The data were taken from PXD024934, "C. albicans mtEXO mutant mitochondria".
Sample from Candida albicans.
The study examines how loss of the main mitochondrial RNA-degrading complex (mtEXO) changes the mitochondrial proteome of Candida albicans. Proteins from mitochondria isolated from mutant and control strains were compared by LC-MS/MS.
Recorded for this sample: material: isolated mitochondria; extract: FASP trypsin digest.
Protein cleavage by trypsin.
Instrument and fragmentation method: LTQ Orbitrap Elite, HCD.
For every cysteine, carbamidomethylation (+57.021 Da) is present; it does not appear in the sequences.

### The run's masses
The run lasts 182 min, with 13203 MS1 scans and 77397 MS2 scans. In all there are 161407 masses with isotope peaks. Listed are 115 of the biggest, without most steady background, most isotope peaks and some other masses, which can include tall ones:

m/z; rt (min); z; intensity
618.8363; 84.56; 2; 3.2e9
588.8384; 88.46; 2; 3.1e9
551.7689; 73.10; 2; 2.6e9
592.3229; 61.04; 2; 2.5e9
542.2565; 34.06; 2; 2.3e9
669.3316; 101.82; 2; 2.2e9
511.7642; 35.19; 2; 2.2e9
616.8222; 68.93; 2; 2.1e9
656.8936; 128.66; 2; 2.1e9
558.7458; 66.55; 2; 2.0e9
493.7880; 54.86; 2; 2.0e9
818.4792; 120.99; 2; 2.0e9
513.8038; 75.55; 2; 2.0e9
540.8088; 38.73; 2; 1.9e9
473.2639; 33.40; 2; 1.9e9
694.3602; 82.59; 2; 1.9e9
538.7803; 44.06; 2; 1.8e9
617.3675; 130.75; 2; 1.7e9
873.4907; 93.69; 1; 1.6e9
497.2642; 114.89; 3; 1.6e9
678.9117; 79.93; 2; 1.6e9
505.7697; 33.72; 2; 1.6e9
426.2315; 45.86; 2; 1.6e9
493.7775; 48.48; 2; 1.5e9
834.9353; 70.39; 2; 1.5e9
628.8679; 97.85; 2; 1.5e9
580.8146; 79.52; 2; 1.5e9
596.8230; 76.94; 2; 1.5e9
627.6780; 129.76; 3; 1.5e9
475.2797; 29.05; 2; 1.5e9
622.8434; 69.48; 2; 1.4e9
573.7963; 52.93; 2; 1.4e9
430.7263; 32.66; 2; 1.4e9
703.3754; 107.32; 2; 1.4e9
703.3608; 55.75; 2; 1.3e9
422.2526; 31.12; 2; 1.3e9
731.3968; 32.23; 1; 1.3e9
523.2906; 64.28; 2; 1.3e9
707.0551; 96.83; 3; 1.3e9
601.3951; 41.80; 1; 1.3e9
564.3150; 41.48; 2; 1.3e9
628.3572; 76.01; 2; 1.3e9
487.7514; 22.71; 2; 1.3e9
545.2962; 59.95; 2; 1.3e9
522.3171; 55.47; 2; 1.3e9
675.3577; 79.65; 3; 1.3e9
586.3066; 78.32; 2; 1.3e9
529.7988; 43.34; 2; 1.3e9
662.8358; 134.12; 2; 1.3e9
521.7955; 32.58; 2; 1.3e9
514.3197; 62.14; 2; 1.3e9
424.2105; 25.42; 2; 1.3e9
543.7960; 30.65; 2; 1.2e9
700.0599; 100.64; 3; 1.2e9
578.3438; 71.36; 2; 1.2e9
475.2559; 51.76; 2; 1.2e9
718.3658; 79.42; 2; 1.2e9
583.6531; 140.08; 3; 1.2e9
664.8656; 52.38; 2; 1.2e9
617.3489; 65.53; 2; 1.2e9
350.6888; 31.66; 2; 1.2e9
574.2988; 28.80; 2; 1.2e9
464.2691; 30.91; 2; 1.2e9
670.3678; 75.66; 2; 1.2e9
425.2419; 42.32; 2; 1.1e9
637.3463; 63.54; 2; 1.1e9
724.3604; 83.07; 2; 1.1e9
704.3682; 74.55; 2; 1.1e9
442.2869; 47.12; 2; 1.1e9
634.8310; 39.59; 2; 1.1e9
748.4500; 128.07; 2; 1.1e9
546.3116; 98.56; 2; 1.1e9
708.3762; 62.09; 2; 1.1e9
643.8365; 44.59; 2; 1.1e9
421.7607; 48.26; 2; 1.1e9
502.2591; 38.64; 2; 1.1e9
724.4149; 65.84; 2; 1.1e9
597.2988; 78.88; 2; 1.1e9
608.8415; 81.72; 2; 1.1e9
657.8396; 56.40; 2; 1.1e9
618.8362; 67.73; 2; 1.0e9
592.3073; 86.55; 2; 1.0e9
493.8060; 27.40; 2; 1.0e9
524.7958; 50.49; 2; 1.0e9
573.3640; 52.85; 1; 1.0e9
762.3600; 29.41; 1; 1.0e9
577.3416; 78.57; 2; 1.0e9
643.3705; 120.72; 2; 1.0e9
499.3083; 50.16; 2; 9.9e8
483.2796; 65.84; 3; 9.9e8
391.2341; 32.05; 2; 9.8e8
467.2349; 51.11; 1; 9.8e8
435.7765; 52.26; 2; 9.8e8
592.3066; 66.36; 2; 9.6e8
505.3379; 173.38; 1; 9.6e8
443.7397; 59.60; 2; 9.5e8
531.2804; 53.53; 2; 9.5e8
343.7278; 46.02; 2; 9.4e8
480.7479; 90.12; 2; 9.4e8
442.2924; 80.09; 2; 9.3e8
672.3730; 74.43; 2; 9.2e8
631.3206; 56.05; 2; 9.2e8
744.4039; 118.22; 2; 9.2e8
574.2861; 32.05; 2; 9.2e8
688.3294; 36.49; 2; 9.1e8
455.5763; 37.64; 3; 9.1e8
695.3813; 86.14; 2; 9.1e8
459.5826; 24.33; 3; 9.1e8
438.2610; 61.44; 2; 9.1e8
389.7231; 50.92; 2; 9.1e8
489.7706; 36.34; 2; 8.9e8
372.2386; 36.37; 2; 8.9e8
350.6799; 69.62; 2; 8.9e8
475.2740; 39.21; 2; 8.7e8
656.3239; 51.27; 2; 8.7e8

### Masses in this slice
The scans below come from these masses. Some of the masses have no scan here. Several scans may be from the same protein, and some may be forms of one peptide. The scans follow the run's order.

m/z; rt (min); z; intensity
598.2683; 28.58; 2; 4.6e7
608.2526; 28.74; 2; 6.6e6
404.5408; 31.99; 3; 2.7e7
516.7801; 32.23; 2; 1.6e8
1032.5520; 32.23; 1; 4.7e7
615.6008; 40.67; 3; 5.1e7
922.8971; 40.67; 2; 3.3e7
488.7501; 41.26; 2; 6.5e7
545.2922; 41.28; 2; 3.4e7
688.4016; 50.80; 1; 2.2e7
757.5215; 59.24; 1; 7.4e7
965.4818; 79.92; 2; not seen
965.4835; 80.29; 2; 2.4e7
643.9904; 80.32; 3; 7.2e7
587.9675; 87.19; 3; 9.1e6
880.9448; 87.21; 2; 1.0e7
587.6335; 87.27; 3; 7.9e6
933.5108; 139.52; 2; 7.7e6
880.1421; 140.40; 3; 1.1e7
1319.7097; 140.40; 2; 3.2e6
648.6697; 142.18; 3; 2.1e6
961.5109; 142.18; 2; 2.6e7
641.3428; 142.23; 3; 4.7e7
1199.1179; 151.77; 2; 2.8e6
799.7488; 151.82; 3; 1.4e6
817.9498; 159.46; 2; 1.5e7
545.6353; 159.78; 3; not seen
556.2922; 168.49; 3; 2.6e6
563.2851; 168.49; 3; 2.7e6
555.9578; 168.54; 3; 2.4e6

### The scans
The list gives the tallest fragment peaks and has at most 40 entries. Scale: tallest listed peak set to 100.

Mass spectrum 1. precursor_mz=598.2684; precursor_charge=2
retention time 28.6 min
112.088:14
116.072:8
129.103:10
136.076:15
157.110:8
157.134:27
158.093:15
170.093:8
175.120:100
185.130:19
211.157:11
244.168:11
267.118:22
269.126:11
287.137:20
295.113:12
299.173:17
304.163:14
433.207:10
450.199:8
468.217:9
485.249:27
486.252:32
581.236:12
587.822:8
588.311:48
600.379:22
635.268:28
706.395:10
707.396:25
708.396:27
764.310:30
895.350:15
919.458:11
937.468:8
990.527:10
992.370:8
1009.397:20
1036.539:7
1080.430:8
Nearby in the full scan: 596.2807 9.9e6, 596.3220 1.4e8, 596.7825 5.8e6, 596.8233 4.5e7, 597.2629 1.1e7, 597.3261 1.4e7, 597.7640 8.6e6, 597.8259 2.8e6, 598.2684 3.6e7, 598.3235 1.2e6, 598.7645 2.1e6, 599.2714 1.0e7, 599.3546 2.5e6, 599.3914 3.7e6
Assignment: LANMESDEER isolated at M+2
Probability: 0.99
Source protein: Obg-like ATPase 1 (YBN5, A0A1D8PDE8)
Ions assigned:
R-NH3 immonium: 112.088
y1-H2O: 157.110
a2: 157.134
y1-NH3: 158.093
y1: 175.120
b2: 185.130
y2-NH3: 287.137
b3: 299.173
y2: 304.163
y3: 433.207
y5: 635.268
y6: 764.310
y7: 895.350
y8-NH3: 992.370
y8: 1009.397
y9: 1080.430

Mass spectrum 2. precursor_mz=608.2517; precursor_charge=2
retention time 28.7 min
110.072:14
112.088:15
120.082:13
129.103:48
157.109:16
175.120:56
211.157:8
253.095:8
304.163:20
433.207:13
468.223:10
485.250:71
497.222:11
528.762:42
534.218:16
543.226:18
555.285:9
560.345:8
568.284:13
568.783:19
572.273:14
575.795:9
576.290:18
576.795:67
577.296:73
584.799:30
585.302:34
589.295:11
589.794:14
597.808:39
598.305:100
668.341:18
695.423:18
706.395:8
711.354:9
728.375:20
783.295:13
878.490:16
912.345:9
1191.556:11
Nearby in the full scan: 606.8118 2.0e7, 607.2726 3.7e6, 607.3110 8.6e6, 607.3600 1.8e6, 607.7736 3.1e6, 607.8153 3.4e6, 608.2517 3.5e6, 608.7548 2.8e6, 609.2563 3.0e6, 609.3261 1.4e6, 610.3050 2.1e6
Assignment: unknown

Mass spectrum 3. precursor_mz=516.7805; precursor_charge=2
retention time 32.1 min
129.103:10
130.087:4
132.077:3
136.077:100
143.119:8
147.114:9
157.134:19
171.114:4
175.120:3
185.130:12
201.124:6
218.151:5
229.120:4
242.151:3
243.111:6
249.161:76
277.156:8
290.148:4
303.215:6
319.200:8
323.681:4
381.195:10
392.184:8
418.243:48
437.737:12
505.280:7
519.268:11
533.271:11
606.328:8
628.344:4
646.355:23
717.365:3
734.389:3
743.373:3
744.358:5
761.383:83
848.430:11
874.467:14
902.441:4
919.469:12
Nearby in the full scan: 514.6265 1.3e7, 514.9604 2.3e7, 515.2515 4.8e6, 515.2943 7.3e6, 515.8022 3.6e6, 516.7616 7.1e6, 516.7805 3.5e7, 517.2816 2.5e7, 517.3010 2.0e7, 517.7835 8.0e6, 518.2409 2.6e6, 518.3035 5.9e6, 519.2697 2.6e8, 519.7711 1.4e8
Assignment: IANQTWTAK
Probability: 0.99
Source protein: Obg-like ATPase 1 (YBN5, A0A1D8PDE8)
Ions assigned:
y1-H2O: 129.103
y1-NH3: 130.087
y1: 147.114
a2: 157.134
b2: 185.130
y2-NH3: 201.124
y2: 218.151
y3: 319.200
y4: 505.280
y5: 606.328
y6-NH3: 717.365
y6: 734.389
y7: 848.430
y8-NH3: 902.441
y8: 919.469

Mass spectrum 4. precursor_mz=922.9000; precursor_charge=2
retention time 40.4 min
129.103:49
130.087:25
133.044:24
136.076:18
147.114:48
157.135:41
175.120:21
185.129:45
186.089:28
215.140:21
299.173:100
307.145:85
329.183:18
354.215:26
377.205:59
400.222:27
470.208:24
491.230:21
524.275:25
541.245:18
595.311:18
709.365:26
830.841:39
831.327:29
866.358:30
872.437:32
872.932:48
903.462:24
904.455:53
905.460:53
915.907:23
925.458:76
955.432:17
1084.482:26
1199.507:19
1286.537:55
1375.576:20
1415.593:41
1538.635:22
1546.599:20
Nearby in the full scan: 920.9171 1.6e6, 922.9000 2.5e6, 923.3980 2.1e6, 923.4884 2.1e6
Assignment: LANMESDEEREAYCK
Probability: 0.99
Source protein: Obg-like ATPase 1 (YBN5, A0A1D8PDE8)
Ions assigned:
y1-H2O: 129.103
y1-NH3: 130.087
C(cam) immonium: 133.044
Y immonium: 136.076
y1: 147.114
a2: 157.135
b2: 185.129
internal AN: 186.089
b3: 299.173
y2: 307.145
y3: 470.208
y4: 541.245
y13²⁺: 830.841
y14²⁺: 866.358
y7: 955.432
y8: 1084.482
y9: 1199.507
y10: 1286.537
b12: 1375.576
y11: 1415.593
b13: 1538.635
y12: 1546.599

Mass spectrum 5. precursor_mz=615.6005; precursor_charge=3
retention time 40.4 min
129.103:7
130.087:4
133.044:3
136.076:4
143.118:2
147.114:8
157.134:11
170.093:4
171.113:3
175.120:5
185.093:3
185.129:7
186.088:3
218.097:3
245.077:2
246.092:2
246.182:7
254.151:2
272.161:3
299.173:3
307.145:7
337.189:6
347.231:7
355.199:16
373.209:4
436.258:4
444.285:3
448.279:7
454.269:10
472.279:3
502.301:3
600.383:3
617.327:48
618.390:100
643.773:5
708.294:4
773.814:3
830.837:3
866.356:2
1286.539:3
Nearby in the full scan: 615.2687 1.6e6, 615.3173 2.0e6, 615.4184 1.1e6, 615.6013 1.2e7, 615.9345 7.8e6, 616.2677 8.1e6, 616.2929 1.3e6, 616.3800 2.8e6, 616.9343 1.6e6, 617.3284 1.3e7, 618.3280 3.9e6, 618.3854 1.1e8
The same neutral mass as scan 4, in a different charge state and at about the same time. Shared peaks include scan 4's b2, b3, y1, y2, y10, y13²⁺ and y14²⁺.
Assignment: LANMESDEEREAYCK
Probability: 0.99
Source protein: Obg-like ATPase 1 (YBN5, A0A1D8PDE8)
Ions assigned:
y1-H2O: 129.103
y1-NH3: 130.087
C(cam) immonium: 133.044
Y immonium: 136.076
y1: 147.114
a2: 157.134
b2: 185.129
b3: 299.173
y2: 307.145
y10²⁺: 643.773
y11²⁺: 708.294
y12²⁺: 773.814
y13²⁺: 830.837
y14²⁺: 866.356
y10: 1286.539

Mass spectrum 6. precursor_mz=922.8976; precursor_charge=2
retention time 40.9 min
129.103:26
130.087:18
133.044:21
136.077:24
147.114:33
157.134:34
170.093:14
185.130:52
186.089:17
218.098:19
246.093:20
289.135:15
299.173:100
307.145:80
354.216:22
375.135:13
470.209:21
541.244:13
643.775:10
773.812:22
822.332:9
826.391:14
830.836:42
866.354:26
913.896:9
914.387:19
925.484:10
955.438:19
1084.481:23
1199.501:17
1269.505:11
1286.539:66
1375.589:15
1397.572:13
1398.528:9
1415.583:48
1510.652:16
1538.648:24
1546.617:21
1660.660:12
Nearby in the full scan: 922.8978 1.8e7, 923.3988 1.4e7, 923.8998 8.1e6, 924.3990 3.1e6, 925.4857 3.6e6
Same neutral mass as scan 5, in a different charge state and at about the same time. Shared peaks include scan 5's b3, y1, y2, y10, y10²⁺, y12²⁺, y13²⁺ and y14²⁺.
Assignment: LANMESDEEREAYCK
Probability: 0.99
Source protein: Obg-like ATPase 1 (YBN5, A0A1D8PDE8)
Ions assigned:
y1-H2O: 129.103
y1-NH3: 130.087
C(cam) immonium: 133.044
Y immonium: 136.077
y1: 147.114
a2: 157.134
b2: 185.130
internal AN: 186.089
internal NM-CO: 218.098
internal NM: 246.093
y2-H2O: 289.135
b3: 299.173
y2: 307.145
internal NME: 375.135
y3: 470.209
y4: 541.244
y10²⁺: 643.775
y12²⁺: 773.812
y6: 826.391
y13²⁺: 830.836
y14²⁺: 866.354
precursor-H2O²⁺: 913.896
precursor-NH3²⁺: 914.387
y7: 955.438
y8: 1084.481
y9: 1199.501
y10-NH3: 1269.505
y10: 1286.539
b12: 1375.589
y11-H2O: 1397.572
y11: 1415.583
a13: 1510.652
b13: 1538.648
y12: 1546.617
y13: 1660.660

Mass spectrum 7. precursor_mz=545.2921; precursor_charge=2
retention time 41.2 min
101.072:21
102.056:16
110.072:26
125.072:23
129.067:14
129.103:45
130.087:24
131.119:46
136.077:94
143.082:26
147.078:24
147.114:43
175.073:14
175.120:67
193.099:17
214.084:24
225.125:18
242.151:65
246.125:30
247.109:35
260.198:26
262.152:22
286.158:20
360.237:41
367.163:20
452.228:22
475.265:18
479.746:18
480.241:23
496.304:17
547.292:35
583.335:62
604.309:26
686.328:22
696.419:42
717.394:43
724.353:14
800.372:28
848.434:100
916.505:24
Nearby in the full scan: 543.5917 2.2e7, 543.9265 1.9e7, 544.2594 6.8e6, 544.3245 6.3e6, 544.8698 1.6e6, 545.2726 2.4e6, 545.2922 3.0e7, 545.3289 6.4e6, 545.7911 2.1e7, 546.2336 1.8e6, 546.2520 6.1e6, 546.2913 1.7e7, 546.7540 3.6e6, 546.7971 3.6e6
Assignment: IQMLEDGKR
Probability: 0.99
Source protein: Obg-like ATPase 1 (YBN5, A0A1D8PDE8)
Ions assigned:
Q immonium: 101.072
E immonium: 102.056
y1: 175.120
b2-NH3: 225.125
b2: 242.151
y3: 360.237
y4: 475.265
y8-H2O²⁺: 479.746
y8-NH3²⁺: 480.241
y5: 604.309
y6: 717.394
y7: 848.434

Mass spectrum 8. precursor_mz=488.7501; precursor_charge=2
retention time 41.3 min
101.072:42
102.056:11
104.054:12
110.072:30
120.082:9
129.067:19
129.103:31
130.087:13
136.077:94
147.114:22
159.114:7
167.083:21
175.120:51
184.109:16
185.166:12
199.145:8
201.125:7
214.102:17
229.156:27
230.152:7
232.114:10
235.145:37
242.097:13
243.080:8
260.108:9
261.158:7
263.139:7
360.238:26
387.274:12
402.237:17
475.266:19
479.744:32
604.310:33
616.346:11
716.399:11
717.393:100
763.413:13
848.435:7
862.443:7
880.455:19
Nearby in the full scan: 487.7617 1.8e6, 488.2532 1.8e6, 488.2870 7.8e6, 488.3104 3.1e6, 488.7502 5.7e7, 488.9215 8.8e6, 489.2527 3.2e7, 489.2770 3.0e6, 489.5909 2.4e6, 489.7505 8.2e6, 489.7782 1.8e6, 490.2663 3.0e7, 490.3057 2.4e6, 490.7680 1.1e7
Against scan 7, this peptide measures about 113.08 Da lighter. The two peak together, so the shorter may have broken off the longer in the ion source. Recurring here: that scan's y1, y3, y4, y5, y6 and y7.
Assignment: QMLEDGKR
Probability: 0.99
Source protein: Obg-like ATPase 1 (YBN5, A0A1D8PDE8)
Ions assigned:
a1: 101.072
E immonium: 102.056
M immonium: 104.054
y1: 175.120
a2: 232.114
b2-H2O: 242.097
b2-NH3: 243.080
b2: 260.108
y3: 360.238
y4: 475.266
precursor-H2O²⁺: 479.744
y5: 604.310
y6: 717.393
y7: 848.435

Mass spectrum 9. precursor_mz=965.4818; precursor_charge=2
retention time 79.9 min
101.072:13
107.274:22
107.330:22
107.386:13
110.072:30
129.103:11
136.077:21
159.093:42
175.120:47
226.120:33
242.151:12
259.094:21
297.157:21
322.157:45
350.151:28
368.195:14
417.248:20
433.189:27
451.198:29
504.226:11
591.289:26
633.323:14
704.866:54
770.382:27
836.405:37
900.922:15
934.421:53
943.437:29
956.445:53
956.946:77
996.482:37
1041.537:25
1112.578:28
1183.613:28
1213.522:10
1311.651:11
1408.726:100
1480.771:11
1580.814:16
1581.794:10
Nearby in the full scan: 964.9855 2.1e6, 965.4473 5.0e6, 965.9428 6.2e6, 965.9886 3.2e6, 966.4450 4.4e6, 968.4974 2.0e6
Assignment: WYTAPQAAGTIHTDLER
Probability: 0.99
Source protein: Obg-like ATPase 1 (YBN5, A0A1D8PDE8)
Ions assigned:
Q immonium: 101.072
H immonium: 110.072
Y immonium: 136.077
W immonium: 159.093
y1: 175.120
internal PQ: 226.120
internal APQ: 297.157
a2: 322.157
b2: 350.151
internal APQA: 368.195
y3: 417.248
b3-H2O: 433.189
b3: 451.198
b4-H2O: 504.226
y5: 633.323
y13²⁺: 704.866
y6: 770.382
y9: 1041.537
y10: 1112.578
y11: 1183.613
y13: 1408.726
y15: 1580.814

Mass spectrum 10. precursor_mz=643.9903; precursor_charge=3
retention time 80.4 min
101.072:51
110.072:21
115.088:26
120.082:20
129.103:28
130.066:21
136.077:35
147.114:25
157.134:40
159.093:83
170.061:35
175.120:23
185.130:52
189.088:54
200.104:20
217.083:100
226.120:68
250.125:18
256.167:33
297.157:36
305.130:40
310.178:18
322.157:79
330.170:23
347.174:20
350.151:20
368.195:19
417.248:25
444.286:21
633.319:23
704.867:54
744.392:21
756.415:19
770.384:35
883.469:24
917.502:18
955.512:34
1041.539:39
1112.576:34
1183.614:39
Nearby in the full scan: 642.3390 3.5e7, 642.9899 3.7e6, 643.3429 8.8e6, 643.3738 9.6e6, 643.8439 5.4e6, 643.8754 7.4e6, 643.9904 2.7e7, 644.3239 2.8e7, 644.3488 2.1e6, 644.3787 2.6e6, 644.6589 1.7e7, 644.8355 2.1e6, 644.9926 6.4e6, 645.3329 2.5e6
Same neutral mass as scan 9, in a different charge state and at about the same time. Shared peaks include that scan's y1, y3, y5, y6, y9, y10, y11 and y13²⁺.
Assignment: WYTAPQAAGTIHTDLER
Probability: 0.99
Source protein: Obg-like ATPase 1 (YBN5, A0A1D8PDE8)
Ions assigned:
Q immonium: 101.072
H immonium: 110.072
Y immonium: 136.077
W immonium: 159.093
y1: 175.120
internal AAG: 200.104
internal APQ: 297.157
a2: 322.157
internal TDL: 330.170
b2: 350.151
internal APQA: 368.195
y3: 417.248
y5: 633.319
y13²⁺: 704.867
y6: 770.384
y7: 883.469
y9: 1041.539
y10: 1112.576
y11: 1183.614

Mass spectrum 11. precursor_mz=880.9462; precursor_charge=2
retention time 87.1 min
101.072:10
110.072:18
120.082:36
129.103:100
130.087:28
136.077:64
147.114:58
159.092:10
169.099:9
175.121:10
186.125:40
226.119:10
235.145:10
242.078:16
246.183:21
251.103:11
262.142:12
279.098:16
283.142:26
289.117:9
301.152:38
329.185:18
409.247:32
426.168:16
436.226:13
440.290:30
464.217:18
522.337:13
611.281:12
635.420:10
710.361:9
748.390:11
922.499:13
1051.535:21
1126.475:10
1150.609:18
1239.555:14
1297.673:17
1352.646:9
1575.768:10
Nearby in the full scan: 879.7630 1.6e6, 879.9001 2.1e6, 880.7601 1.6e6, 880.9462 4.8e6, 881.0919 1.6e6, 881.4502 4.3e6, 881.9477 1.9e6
Assignment: GKDYFVEDGDIIYVK
Probability: 0.99
Source protein: Obg-like ATPase 1 (YBN5, A0A1D8PDE8)
Ions assigned:
F immonium: 120.082
y1-H2O: 129.103
y1-NH3: 130.087
Y immonium: 136.077
y1: 147.114
b2-NH3: 169.099
b2: 186.125
y2: 246.183
internal DY-CO: 251.103
internal DY: 279.098
b3-H2O: 283.142
b3: 301.152
y3: 409.247
internal DYF: 426.168
b4: 464.217
y4: 522.337
b5: 611.281
y5: 635.420
b6: 710.361
y8: 922.499
y9: 1051.535
b10: 1126.475
y10: 1150.609
b11: 1239.555
y11: 1297.673
b12: 1352.646
y13: 1575.768

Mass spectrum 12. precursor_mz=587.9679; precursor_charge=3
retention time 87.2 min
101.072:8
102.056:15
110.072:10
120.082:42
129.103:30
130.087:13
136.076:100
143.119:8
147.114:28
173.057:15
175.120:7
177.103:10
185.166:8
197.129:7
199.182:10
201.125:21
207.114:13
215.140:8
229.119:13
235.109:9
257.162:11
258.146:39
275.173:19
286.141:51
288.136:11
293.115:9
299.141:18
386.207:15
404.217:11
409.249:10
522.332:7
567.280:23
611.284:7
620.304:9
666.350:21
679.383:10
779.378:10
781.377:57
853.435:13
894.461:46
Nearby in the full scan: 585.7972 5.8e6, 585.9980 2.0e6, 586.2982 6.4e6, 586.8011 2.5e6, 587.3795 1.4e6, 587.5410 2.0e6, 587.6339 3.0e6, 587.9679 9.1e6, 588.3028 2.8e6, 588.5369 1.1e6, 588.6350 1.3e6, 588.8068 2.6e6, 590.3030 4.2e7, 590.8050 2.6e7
Assignment: GKDYFVEDGDIIYVK isolated at M+1
Probability: 0.75
Next best: KKTDNATAANTNQEQK (confidence 0.10)
Source protein: Obg-like ATPase 1 (YBN5, A0A1D8PDE8), if the peptide is right
Ions assigned (top candidate):
E immonium: 102.056
F immonium: 120.082
y1-H2O: 129.103
y1-NH3: 130.087
Y immonium: 136.076
y1: 147.114
internal GDI: 286.141
y3: 409.249
y4: 522.332
y10-NH3²⁺: 567.280
b5: 611.284
y13-H2O²⁺: 779.378

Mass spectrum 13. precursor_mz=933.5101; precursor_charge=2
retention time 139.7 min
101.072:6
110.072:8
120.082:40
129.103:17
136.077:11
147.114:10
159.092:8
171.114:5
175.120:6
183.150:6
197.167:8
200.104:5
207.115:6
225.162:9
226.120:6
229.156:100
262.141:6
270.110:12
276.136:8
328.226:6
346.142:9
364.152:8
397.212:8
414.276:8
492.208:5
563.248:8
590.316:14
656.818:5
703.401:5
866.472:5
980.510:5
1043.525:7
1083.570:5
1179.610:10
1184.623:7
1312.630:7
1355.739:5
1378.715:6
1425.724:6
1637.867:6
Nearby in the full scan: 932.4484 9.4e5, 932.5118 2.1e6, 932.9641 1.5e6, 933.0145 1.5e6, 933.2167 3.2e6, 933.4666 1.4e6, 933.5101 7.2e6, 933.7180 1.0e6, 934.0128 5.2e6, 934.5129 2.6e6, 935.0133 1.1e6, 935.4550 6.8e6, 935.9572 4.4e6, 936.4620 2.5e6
Assignment: IKEWVDANSPGDLIVPL
Probability: 0.85
Source protein: Obg-like ATPase 1 (YBN5, A0A1D8PDE8)
Ions assigned:
W immonium: 159.092
b2-NH3: 225.162
y2: 229.156
internal PGD: 270.110
y3: 328.226
b12²⁺: 656.818
b9: 1043.525
b12: 1312.630
b13: 1425.724
b15: 1637.867

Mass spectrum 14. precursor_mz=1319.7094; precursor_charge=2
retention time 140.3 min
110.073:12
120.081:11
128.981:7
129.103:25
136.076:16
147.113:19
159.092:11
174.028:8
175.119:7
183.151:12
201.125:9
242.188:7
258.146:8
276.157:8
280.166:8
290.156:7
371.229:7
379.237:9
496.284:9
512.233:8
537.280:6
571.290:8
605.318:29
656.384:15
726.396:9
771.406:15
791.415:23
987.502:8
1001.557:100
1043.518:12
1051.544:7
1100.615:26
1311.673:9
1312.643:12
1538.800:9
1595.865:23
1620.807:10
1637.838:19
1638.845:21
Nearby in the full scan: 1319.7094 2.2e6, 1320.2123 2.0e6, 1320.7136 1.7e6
Against scan 13, this peptide measures about 772.40 Da heavier. Shared peaks include that scan's b9, b12 and b15. Moved by the same mass: that scan's y2 to 1001.557 (y9 here), y3 to 1100.615 (y10 here).
Assignment: IKEWVDANSPGDLIVPLSVSLEEK
Probability: 0.99
Source protein: Obg-like ATPase 1 (YBN5, A0A1D8PDE8)
Ions assigned:
y1-H2O: 129.103
y1: 147.113
W immonium: 159.092
internal LS: 201.125
b2: 242.188
y2-H2O: 258.146
y2: 276.157
b3: 371.229
y5: 605.318
b5: 656.384
b6: 771.406
y7: 791.415
y9: 1001.557
b9: 1043.518
y10: 1100.615
b12: 1312.643
b14: 1538.800
y15: 1595.865
b15-NH3: 1620.807
b15: 1637.838
b15 M+1: 1638.845

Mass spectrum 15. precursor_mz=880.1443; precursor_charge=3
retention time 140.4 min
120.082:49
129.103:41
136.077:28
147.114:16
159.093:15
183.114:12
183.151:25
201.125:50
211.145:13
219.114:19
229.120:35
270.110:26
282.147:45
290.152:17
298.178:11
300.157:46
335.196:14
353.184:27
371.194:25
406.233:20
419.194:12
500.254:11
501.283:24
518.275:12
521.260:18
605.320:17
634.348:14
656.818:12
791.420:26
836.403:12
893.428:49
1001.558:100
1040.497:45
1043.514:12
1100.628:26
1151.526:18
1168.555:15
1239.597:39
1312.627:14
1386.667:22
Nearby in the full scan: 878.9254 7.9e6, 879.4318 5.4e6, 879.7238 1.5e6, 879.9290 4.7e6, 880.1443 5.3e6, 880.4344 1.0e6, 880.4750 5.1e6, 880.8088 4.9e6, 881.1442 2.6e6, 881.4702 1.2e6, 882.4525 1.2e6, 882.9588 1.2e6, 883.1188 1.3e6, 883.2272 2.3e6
The same neutral mass as scan 14, at another charge and at about the same time. The peaks in common include that scan's b9, b12, y1, y5, y7, y9 and y10.
Assignment: IKEWVDANSPGDLIVPLSVSLEEK
Probability: 0.90
Source protein: Obg-like ATPase 1 (YBN5, A0A1D8PDE8)
Ions assigned:
y1-H2O: 129.103
y1: 147.114
W immonium: 159.093
internal PGD: 270.110
internal PLS: 298.178
y9²⁺: 501.283
y5: 605.320
b12²⁺: 656.818
y7: 791.420
y9: 1001.558
b9: 1043.514
y10: 1100.628
b12: 1312.627

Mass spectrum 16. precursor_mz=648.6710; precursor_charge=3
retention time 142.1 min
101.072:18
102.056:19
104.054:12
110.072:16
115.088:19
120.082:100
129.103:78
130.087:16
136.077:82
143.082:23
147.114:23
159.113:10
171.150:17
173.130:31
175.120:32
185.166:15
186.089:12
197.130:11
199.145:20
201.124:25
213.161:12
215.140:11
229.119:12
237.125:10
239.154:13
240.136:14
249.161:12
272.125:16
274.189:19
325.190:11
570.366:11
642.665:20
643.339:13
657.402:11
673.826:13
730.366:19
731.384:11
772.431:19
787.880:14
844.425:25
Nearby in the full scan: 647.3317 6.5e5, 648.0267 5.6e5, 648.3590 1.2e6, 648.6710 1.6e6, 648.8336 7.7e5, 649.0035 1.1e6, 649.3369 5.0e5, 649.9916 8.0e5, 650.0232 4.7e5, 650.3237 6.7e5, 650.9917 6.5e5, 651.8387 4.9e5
Assignment: QKLDLISFFTGGPDEVR and a sodium ion in place of a proton (+21.982 Da), position not fixed by the fragments
Probability: 0.35
Source protein: Obg-like ATPase 1 (YBN5, A0A1D8PDE8), if the peptide is right
Ions assigned:
a1: 101.072
E immonium: 102.056
F immonium: 120.082
y1: 175.120
b2-H2O: 239.154
b2-NH3: 240.136
y2: 274.189
precursor-H2O³⁺: 642.665
y12²⁺: 673.826
y13²⁺: 730.366
y14²⁺: 787.880
y15²⁺: 844.425

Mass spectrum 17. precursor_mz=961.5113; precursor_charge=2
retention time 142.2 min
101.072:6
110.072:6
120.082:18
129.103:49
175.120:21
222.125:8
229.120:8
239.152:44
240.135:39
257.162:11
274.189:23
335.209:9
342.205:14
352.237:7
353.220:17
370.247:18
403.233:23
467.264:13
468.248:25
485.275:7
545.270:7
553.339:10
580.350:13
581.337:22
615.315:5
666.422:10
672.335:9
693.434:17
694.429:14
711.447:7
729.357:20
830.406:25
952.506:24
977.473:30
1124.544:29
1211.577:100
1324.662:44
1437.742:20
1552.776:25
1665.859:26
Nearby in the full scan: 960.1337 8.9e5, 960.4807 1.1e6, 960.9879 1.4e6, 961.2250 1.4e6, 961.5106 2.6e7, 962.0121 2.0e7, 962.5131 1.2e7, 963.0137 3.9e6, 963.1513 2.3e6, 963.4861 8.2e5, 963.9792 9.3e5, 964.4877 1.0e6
Assignment: QKLDLISFFTGGPDEVR
Probability: 0.99
Source protein: Obg-like ATPase 1 (YBN5, A0A1D8PDE8)
Ions assigned:
a1: 101.072
F immonium: 120.082
y1: 175.120
internal LD: 229.120
b2-H2O: 239.152
b2-NH3: 240.135
b2: 257.162
y2: 274.189
internal LDL: 342.205
b3-H2O: 352.237
b3-NH3: 353.220
b3: 370.247
y3: 403.233
b4-H2O: 467.264
b4-NH3: 468.248
b4: 485.275
b5-H2O: 580.350
b5-NH3: 581.337
y5: 615.315
y6: 672.335
b6-H2O: 693.434
b6: 711.447
y7: 729.357
y8: 830.406
precursor-H2O²⁺: 952.506
y9: 977.473
y10: 1124.544
y11: 1211.577
y12: 1324.662
y13: 1437.742
y14: 1552.776
y15: 1665.859

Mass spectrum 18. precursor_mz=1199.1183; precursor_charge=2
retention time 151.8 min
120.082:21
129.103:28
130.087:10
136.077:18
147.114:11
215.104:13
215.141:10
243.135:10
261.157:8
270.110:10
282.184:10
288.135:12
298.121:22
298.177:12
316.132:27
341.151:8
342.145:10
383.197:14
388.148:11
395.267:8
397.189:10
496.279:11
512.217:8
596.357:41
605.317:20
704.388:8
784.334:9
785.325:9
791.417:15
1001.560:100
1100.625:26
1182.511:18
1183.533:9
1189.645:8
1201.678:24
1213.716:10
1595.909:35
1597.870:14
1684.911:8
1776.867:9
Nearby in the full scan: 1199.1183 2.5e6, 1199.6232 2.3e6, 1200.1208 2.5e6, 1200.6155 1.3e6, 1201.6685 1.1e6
Relative to scan 14, this peptide measures about 241.18 Da lighter. Shared peaks include that scan's y1, y5, y7, y9 and y10.
Assignment: EWVDANSPGDLIVPLSVSLEEK
Probability: 0.90
Source protein: Obg-like ATPase 1 (YBN5, A0A1D8PDE8)
Ions assigned:
y1-H2O: 129.103
y1-NH3: 130.087
y1: 147.114
internal VD: 215.104
internal LE-CO: 215.141
internal LE: 243.135
internal PGD: 270.110
a2: 288.135
b2-H2O: 298.121
internal PLS: 298.177
b2: 316.132
internal PGDL: 383.197
internal DANS: 388.148
b3-H2O: 397.189
internal PGDLI: 496.279
b4-H2O: 512.217
y5: 605.317
y6: 704.388
b7-H2O: 784.334
b7-NH3: 785.325
y7: 791.417
y9: 1001.560
y10: 1100.625
y11: 1213.716
y15: 1595.909

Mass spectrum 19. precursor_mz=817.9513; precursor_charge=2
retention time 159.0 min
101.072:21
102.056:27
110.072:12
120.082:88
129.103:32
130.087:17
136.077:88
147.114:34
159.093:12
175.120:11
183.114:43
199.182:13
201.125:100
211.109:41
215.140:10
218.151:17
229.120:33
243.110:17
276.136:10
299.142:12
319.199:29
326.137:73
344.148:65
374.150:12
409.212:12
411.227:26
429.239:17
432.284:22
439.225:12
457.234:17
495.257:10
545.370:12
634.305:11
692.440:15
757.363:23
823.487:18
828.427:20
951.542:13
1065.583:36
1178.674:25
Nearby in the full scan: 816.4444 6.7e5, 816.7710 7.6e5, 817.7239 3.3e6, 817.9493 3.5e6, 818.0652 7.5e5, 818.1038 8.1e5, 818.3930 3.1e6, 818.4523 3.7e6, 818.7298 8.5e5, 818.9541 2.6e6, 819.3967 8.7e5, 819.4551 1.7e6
Assignment: EVDIINQMFLLTAK
Probability: 0.99
Source protein: Obg-like ATPase 1 (YBN5, A0A1D8PDE8)
Ions assigned:
Q immonium: 101.072
a1: 102.056
F immonium: 120.082
y1-H2O: 129.103
y1-NH3: 130.087
y1: 147.114
a2: 201.125
b2-H2O: 211.109
internal LT: 215.140
y2: 218.151
b2: 229.120
internal NQ: 243.110
y3: 319.199
b3-H2O: 326.137
b3: 344.148
internal NQM: 374.150
a4: 429.239
y4: 432.284
b4-H2O: 439.225
b4: 457.234
y5: 545.370
y6: 692.440
y7: 823.487
y8: 951.542
y9: 1065.583
y10: 1178.674

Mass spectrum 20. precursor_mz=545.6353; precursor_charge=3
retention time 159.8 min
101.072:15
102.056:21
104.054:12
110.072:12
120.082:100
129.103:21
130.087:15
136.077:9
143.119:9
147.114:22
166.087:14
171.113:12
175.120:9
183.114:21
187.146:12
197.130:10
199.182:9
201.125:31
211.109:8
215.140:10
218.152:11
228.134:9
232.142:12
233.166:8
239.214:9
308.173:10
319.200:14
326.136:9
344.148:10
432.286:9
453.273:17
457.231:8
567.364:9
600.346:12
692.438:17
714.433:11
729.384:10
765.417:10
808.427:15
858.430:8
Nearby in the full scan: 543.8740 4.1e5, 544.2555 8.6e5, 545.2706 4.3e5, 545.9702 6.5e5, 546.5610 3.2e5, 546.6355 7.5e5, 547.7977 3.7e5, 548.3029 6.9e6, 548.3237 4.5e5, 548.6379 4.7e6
Same neutral mass as scan 19, in a different charge state. Shared peaks include that scan's b3, b4, y1, y2, y3, y4 and y6.
Assignment: EVDIINQMFLLTAK
Probability: 0.99
Source protein: Obg-like ATPase 1 (YBN5, A0A1D8PDE8)
Ions assigned:
Q immonium: 101.072
a1: 102.056
M immonium: 104.054
F immonium: 120.082
y1-H2O: 129.103
y1-NH3: 130.087
y1: 147.114
internal LT-CO: 187.146
internal LT-H2O: 197.130
a2: 201.125
b2-H2O: 211.109
internal LT: 215.140
y2: 218.152
internal IN: 228.134
y3: 319.200
b3-H2O: 326.136
b3: 344.148
y4: 432.286
b4: 457.231
y6: 692.438

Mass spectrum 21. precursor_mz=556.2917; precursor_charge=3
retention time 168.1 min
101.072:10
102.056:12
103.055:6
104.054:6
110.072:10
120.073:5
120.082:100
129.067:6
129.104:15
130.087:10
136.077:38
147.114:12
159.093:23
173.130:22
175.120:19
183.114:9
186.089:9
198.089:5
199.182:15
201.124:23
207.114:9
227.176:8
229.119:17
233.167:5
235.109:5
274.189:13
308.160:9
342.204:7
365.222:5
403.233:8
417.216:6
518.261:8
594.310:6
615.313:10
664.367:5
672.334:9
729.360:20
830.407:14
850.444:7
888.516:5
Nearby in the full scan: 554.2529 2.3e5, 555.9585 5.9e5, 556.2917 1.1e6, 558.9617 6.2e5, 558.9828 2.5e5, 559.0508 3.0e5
Assignment: LDLISFFTGGPDEVR isolated at M+1
Probability: 0.99
Source protein: Obg-like ATPase 1 (YBN5, A0A1D8PDE8)
Ions assigned:
E immonium: 102.056
F immonium: 120.082
y1: 175.120
internal LI-CO: 199.182
a2: 201.124
internal SF-CO: 207.114
internal LI: 227.176
b2: 229.119
internal SF: 235.109
y2: 274.189
y5²⁺: 308.160
b3: 342.204
y3: 403.233
y4: 518.261
y5: 615.313
y6: 672.334
y7: 729.360
y8: 830.407

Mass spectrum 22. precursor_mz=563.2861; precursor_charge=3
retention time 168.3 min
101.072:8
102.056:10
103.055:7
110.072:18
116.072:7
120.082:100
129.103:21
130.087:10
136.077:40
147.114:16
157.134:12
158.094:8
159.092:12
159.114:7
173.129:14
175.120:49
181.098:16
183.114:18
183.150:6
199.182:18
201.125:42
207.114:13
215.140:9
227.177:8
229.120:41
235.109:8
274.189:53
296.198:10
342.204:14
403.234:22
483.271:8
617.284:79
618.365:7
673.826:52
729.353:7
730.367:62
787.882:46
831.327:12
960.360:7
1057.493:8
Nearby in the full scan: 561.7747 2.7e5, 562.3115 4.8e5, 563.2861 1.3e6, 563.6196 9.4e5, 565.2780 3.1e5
Compared with scan 17, this peptide measures about 234.17 Da lighter. Shared peaks include scan 17's y1, y2 and y3.
Assignment: LDLISFFTGGPDEVR with a sodium ion in place of a proton (+21.982 Da); the site is not settled
Probability: 0.90
Source protein: Obg-like ATPase 1 (YBN5, A0A1D8PDE8)
Ions assigned:
E immonium: 102.056
F immonium: 120.082
y1-NH3: 158.094
y1: 175.120
internal LI-CO: 199.182
a2: 201.125
internal SF-CO: 207.114
internal LI: 227.177
b2: 229.120
internal SF: 235.109
y2: 274.189
b3: 342.204
y3: 403.234
y11²⁺: 617.284
y12²⁺: 673.826
y13²⁺: 730.367
y14²⁺: 787.882

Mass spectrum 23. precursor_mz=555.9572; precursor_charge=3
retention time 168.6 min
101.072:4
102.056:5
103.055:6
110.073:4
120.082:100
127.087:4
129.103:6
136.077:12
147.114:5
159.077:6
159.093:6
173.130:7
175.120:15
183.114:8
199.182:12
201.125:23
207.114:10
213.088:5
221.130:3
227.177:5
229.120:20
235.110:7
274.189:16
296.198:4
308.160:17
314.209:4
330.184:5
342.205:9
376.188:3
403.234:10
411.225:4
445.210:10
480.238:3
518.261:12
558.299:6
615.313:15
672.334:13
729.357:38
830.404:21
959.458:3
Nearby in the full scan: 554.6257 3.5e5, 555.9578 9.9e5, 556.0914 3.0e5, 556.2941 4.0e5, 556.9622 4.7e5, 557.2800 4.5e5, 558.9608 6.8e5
Compared with scan 22, this peptide measures about 21.99 Da lighter. Recurring here: that scan's b2, b3, y1, y2 and y3.
Assignment: LDLISFFTGGPDEVR
Probability: 0.99
Source protein: Obg-like ATPase 1 (YBN5, A0A1D8PDE8)
Ions assigned:
E immonium: 102.056
F immonium: 120.082
internal TG: 159.077
y1: 175.120
internal LI-CO: 199.182
a2: 201.125
internal SF-CO: 207.114
internal PD: 213.088
internal LI: 227.177
b2: 229.120
internal SF: 235.110
y2: 274.189
y5²⁺: 308.160
a3: 314.209
b3: 342.205
y3: 403.234
y9-H2O²⁺: 480.238
y4: 518.261
y5: 615.313
y6: 672.334
y7: 729.357
y8: 830.404
y9-H2O: 959.458

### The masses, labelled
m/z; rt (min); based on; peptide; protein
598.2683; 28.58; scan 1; LANMESDEER isolated at M+2; YBN5
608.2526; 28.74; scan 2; unknown; -
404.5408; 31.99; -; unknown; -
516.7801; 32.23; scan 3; IANQTWTAK; YBN5
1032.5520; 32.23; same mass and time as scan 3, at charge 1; IANQTWTAK; YBN5
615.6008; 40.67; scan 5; LANMESDEEREAYCK; YBN5
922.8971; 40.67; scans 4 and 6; LANMESDEEREAYCK; YBN5
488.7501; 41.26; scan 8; QMLEDGKR; YBN5
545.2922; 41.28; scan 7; IQMLEDGKR; YBN5
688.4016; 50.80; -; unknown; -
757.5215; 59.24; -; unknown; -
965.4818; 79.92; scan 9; WYTAPQAAGTIHTDLER; YBN5
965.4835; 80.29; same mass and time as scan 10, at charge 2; WYTAPQAAGTIHTDLER; YBN5
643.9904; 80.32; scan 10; WYTAPQAAGTIHTDLER; YBN5
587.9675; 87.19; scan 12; GKDYFVEDGDIIYVK isolated at M+1 (uncertain); YBN5, if the peptide is right
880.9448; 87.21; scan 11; GKDYFVEDGDIIYVK; YBN5
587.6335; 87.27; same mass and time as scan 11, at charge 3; GKDYFVEDGDIIYVK; YBN5
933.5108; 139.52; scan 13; IKEWVDANSPGDLIVPL; YBN5
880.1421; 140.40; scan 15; IKEWVDANSPGDLIVPLSVSLEEK; YBN5
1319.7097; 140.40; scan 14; IKEWVDANSPGDLIVPLSVSLEEK; YBN5
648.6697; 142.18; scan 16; QKLDLISFFTGGPDEVR with a sodium ion in place of a proton (+21.982 Da); the site is not settled (only a guess); YBN5, if the peptide is right
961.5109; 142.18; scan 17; QKLDLISFFTGGPDEVR; YBN5
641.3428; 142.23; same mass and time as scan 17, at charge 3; QKLDLISFFTGGPDEVR; YBN5
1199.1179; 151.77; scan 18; EWVDANSPGDLIVPLSVSLEEK; YBN5
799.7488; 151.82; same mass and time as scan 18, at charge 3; EWVDANSPGDLIVPLSVSLEEK; YBN5
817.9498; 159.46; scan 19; EVDIINQMFLLTAK; YBN5
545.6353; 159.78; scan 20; EVDIINQMFLLTAK; YBN5
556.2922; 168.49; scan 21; LDLISFFTGGPDEVR isolated at M+1; YBN5
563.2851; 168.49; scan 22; LDLISFFTGGPDEVR with a sodium ion in place of a proton (+21.982 Da); the site is not settled; YBN5
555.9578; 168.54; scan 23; LDLISFFTGGPDEVR; YBN5

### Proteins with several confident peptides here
- Scans 1, 3, 4, 5, 6, 7, 8, 9, 10, 11, 13, 14, 15, 17, 18, 19, 20, 21, 22 and 23: 13 peptides of Obg-like ATPase 1 (YBN5, A0A1D8PDE8). These scans cover residues 194-225, 249-287, 304-320, 327-343 and 375-389 of its 396 residues. Scans 12 and 16 may belong here too.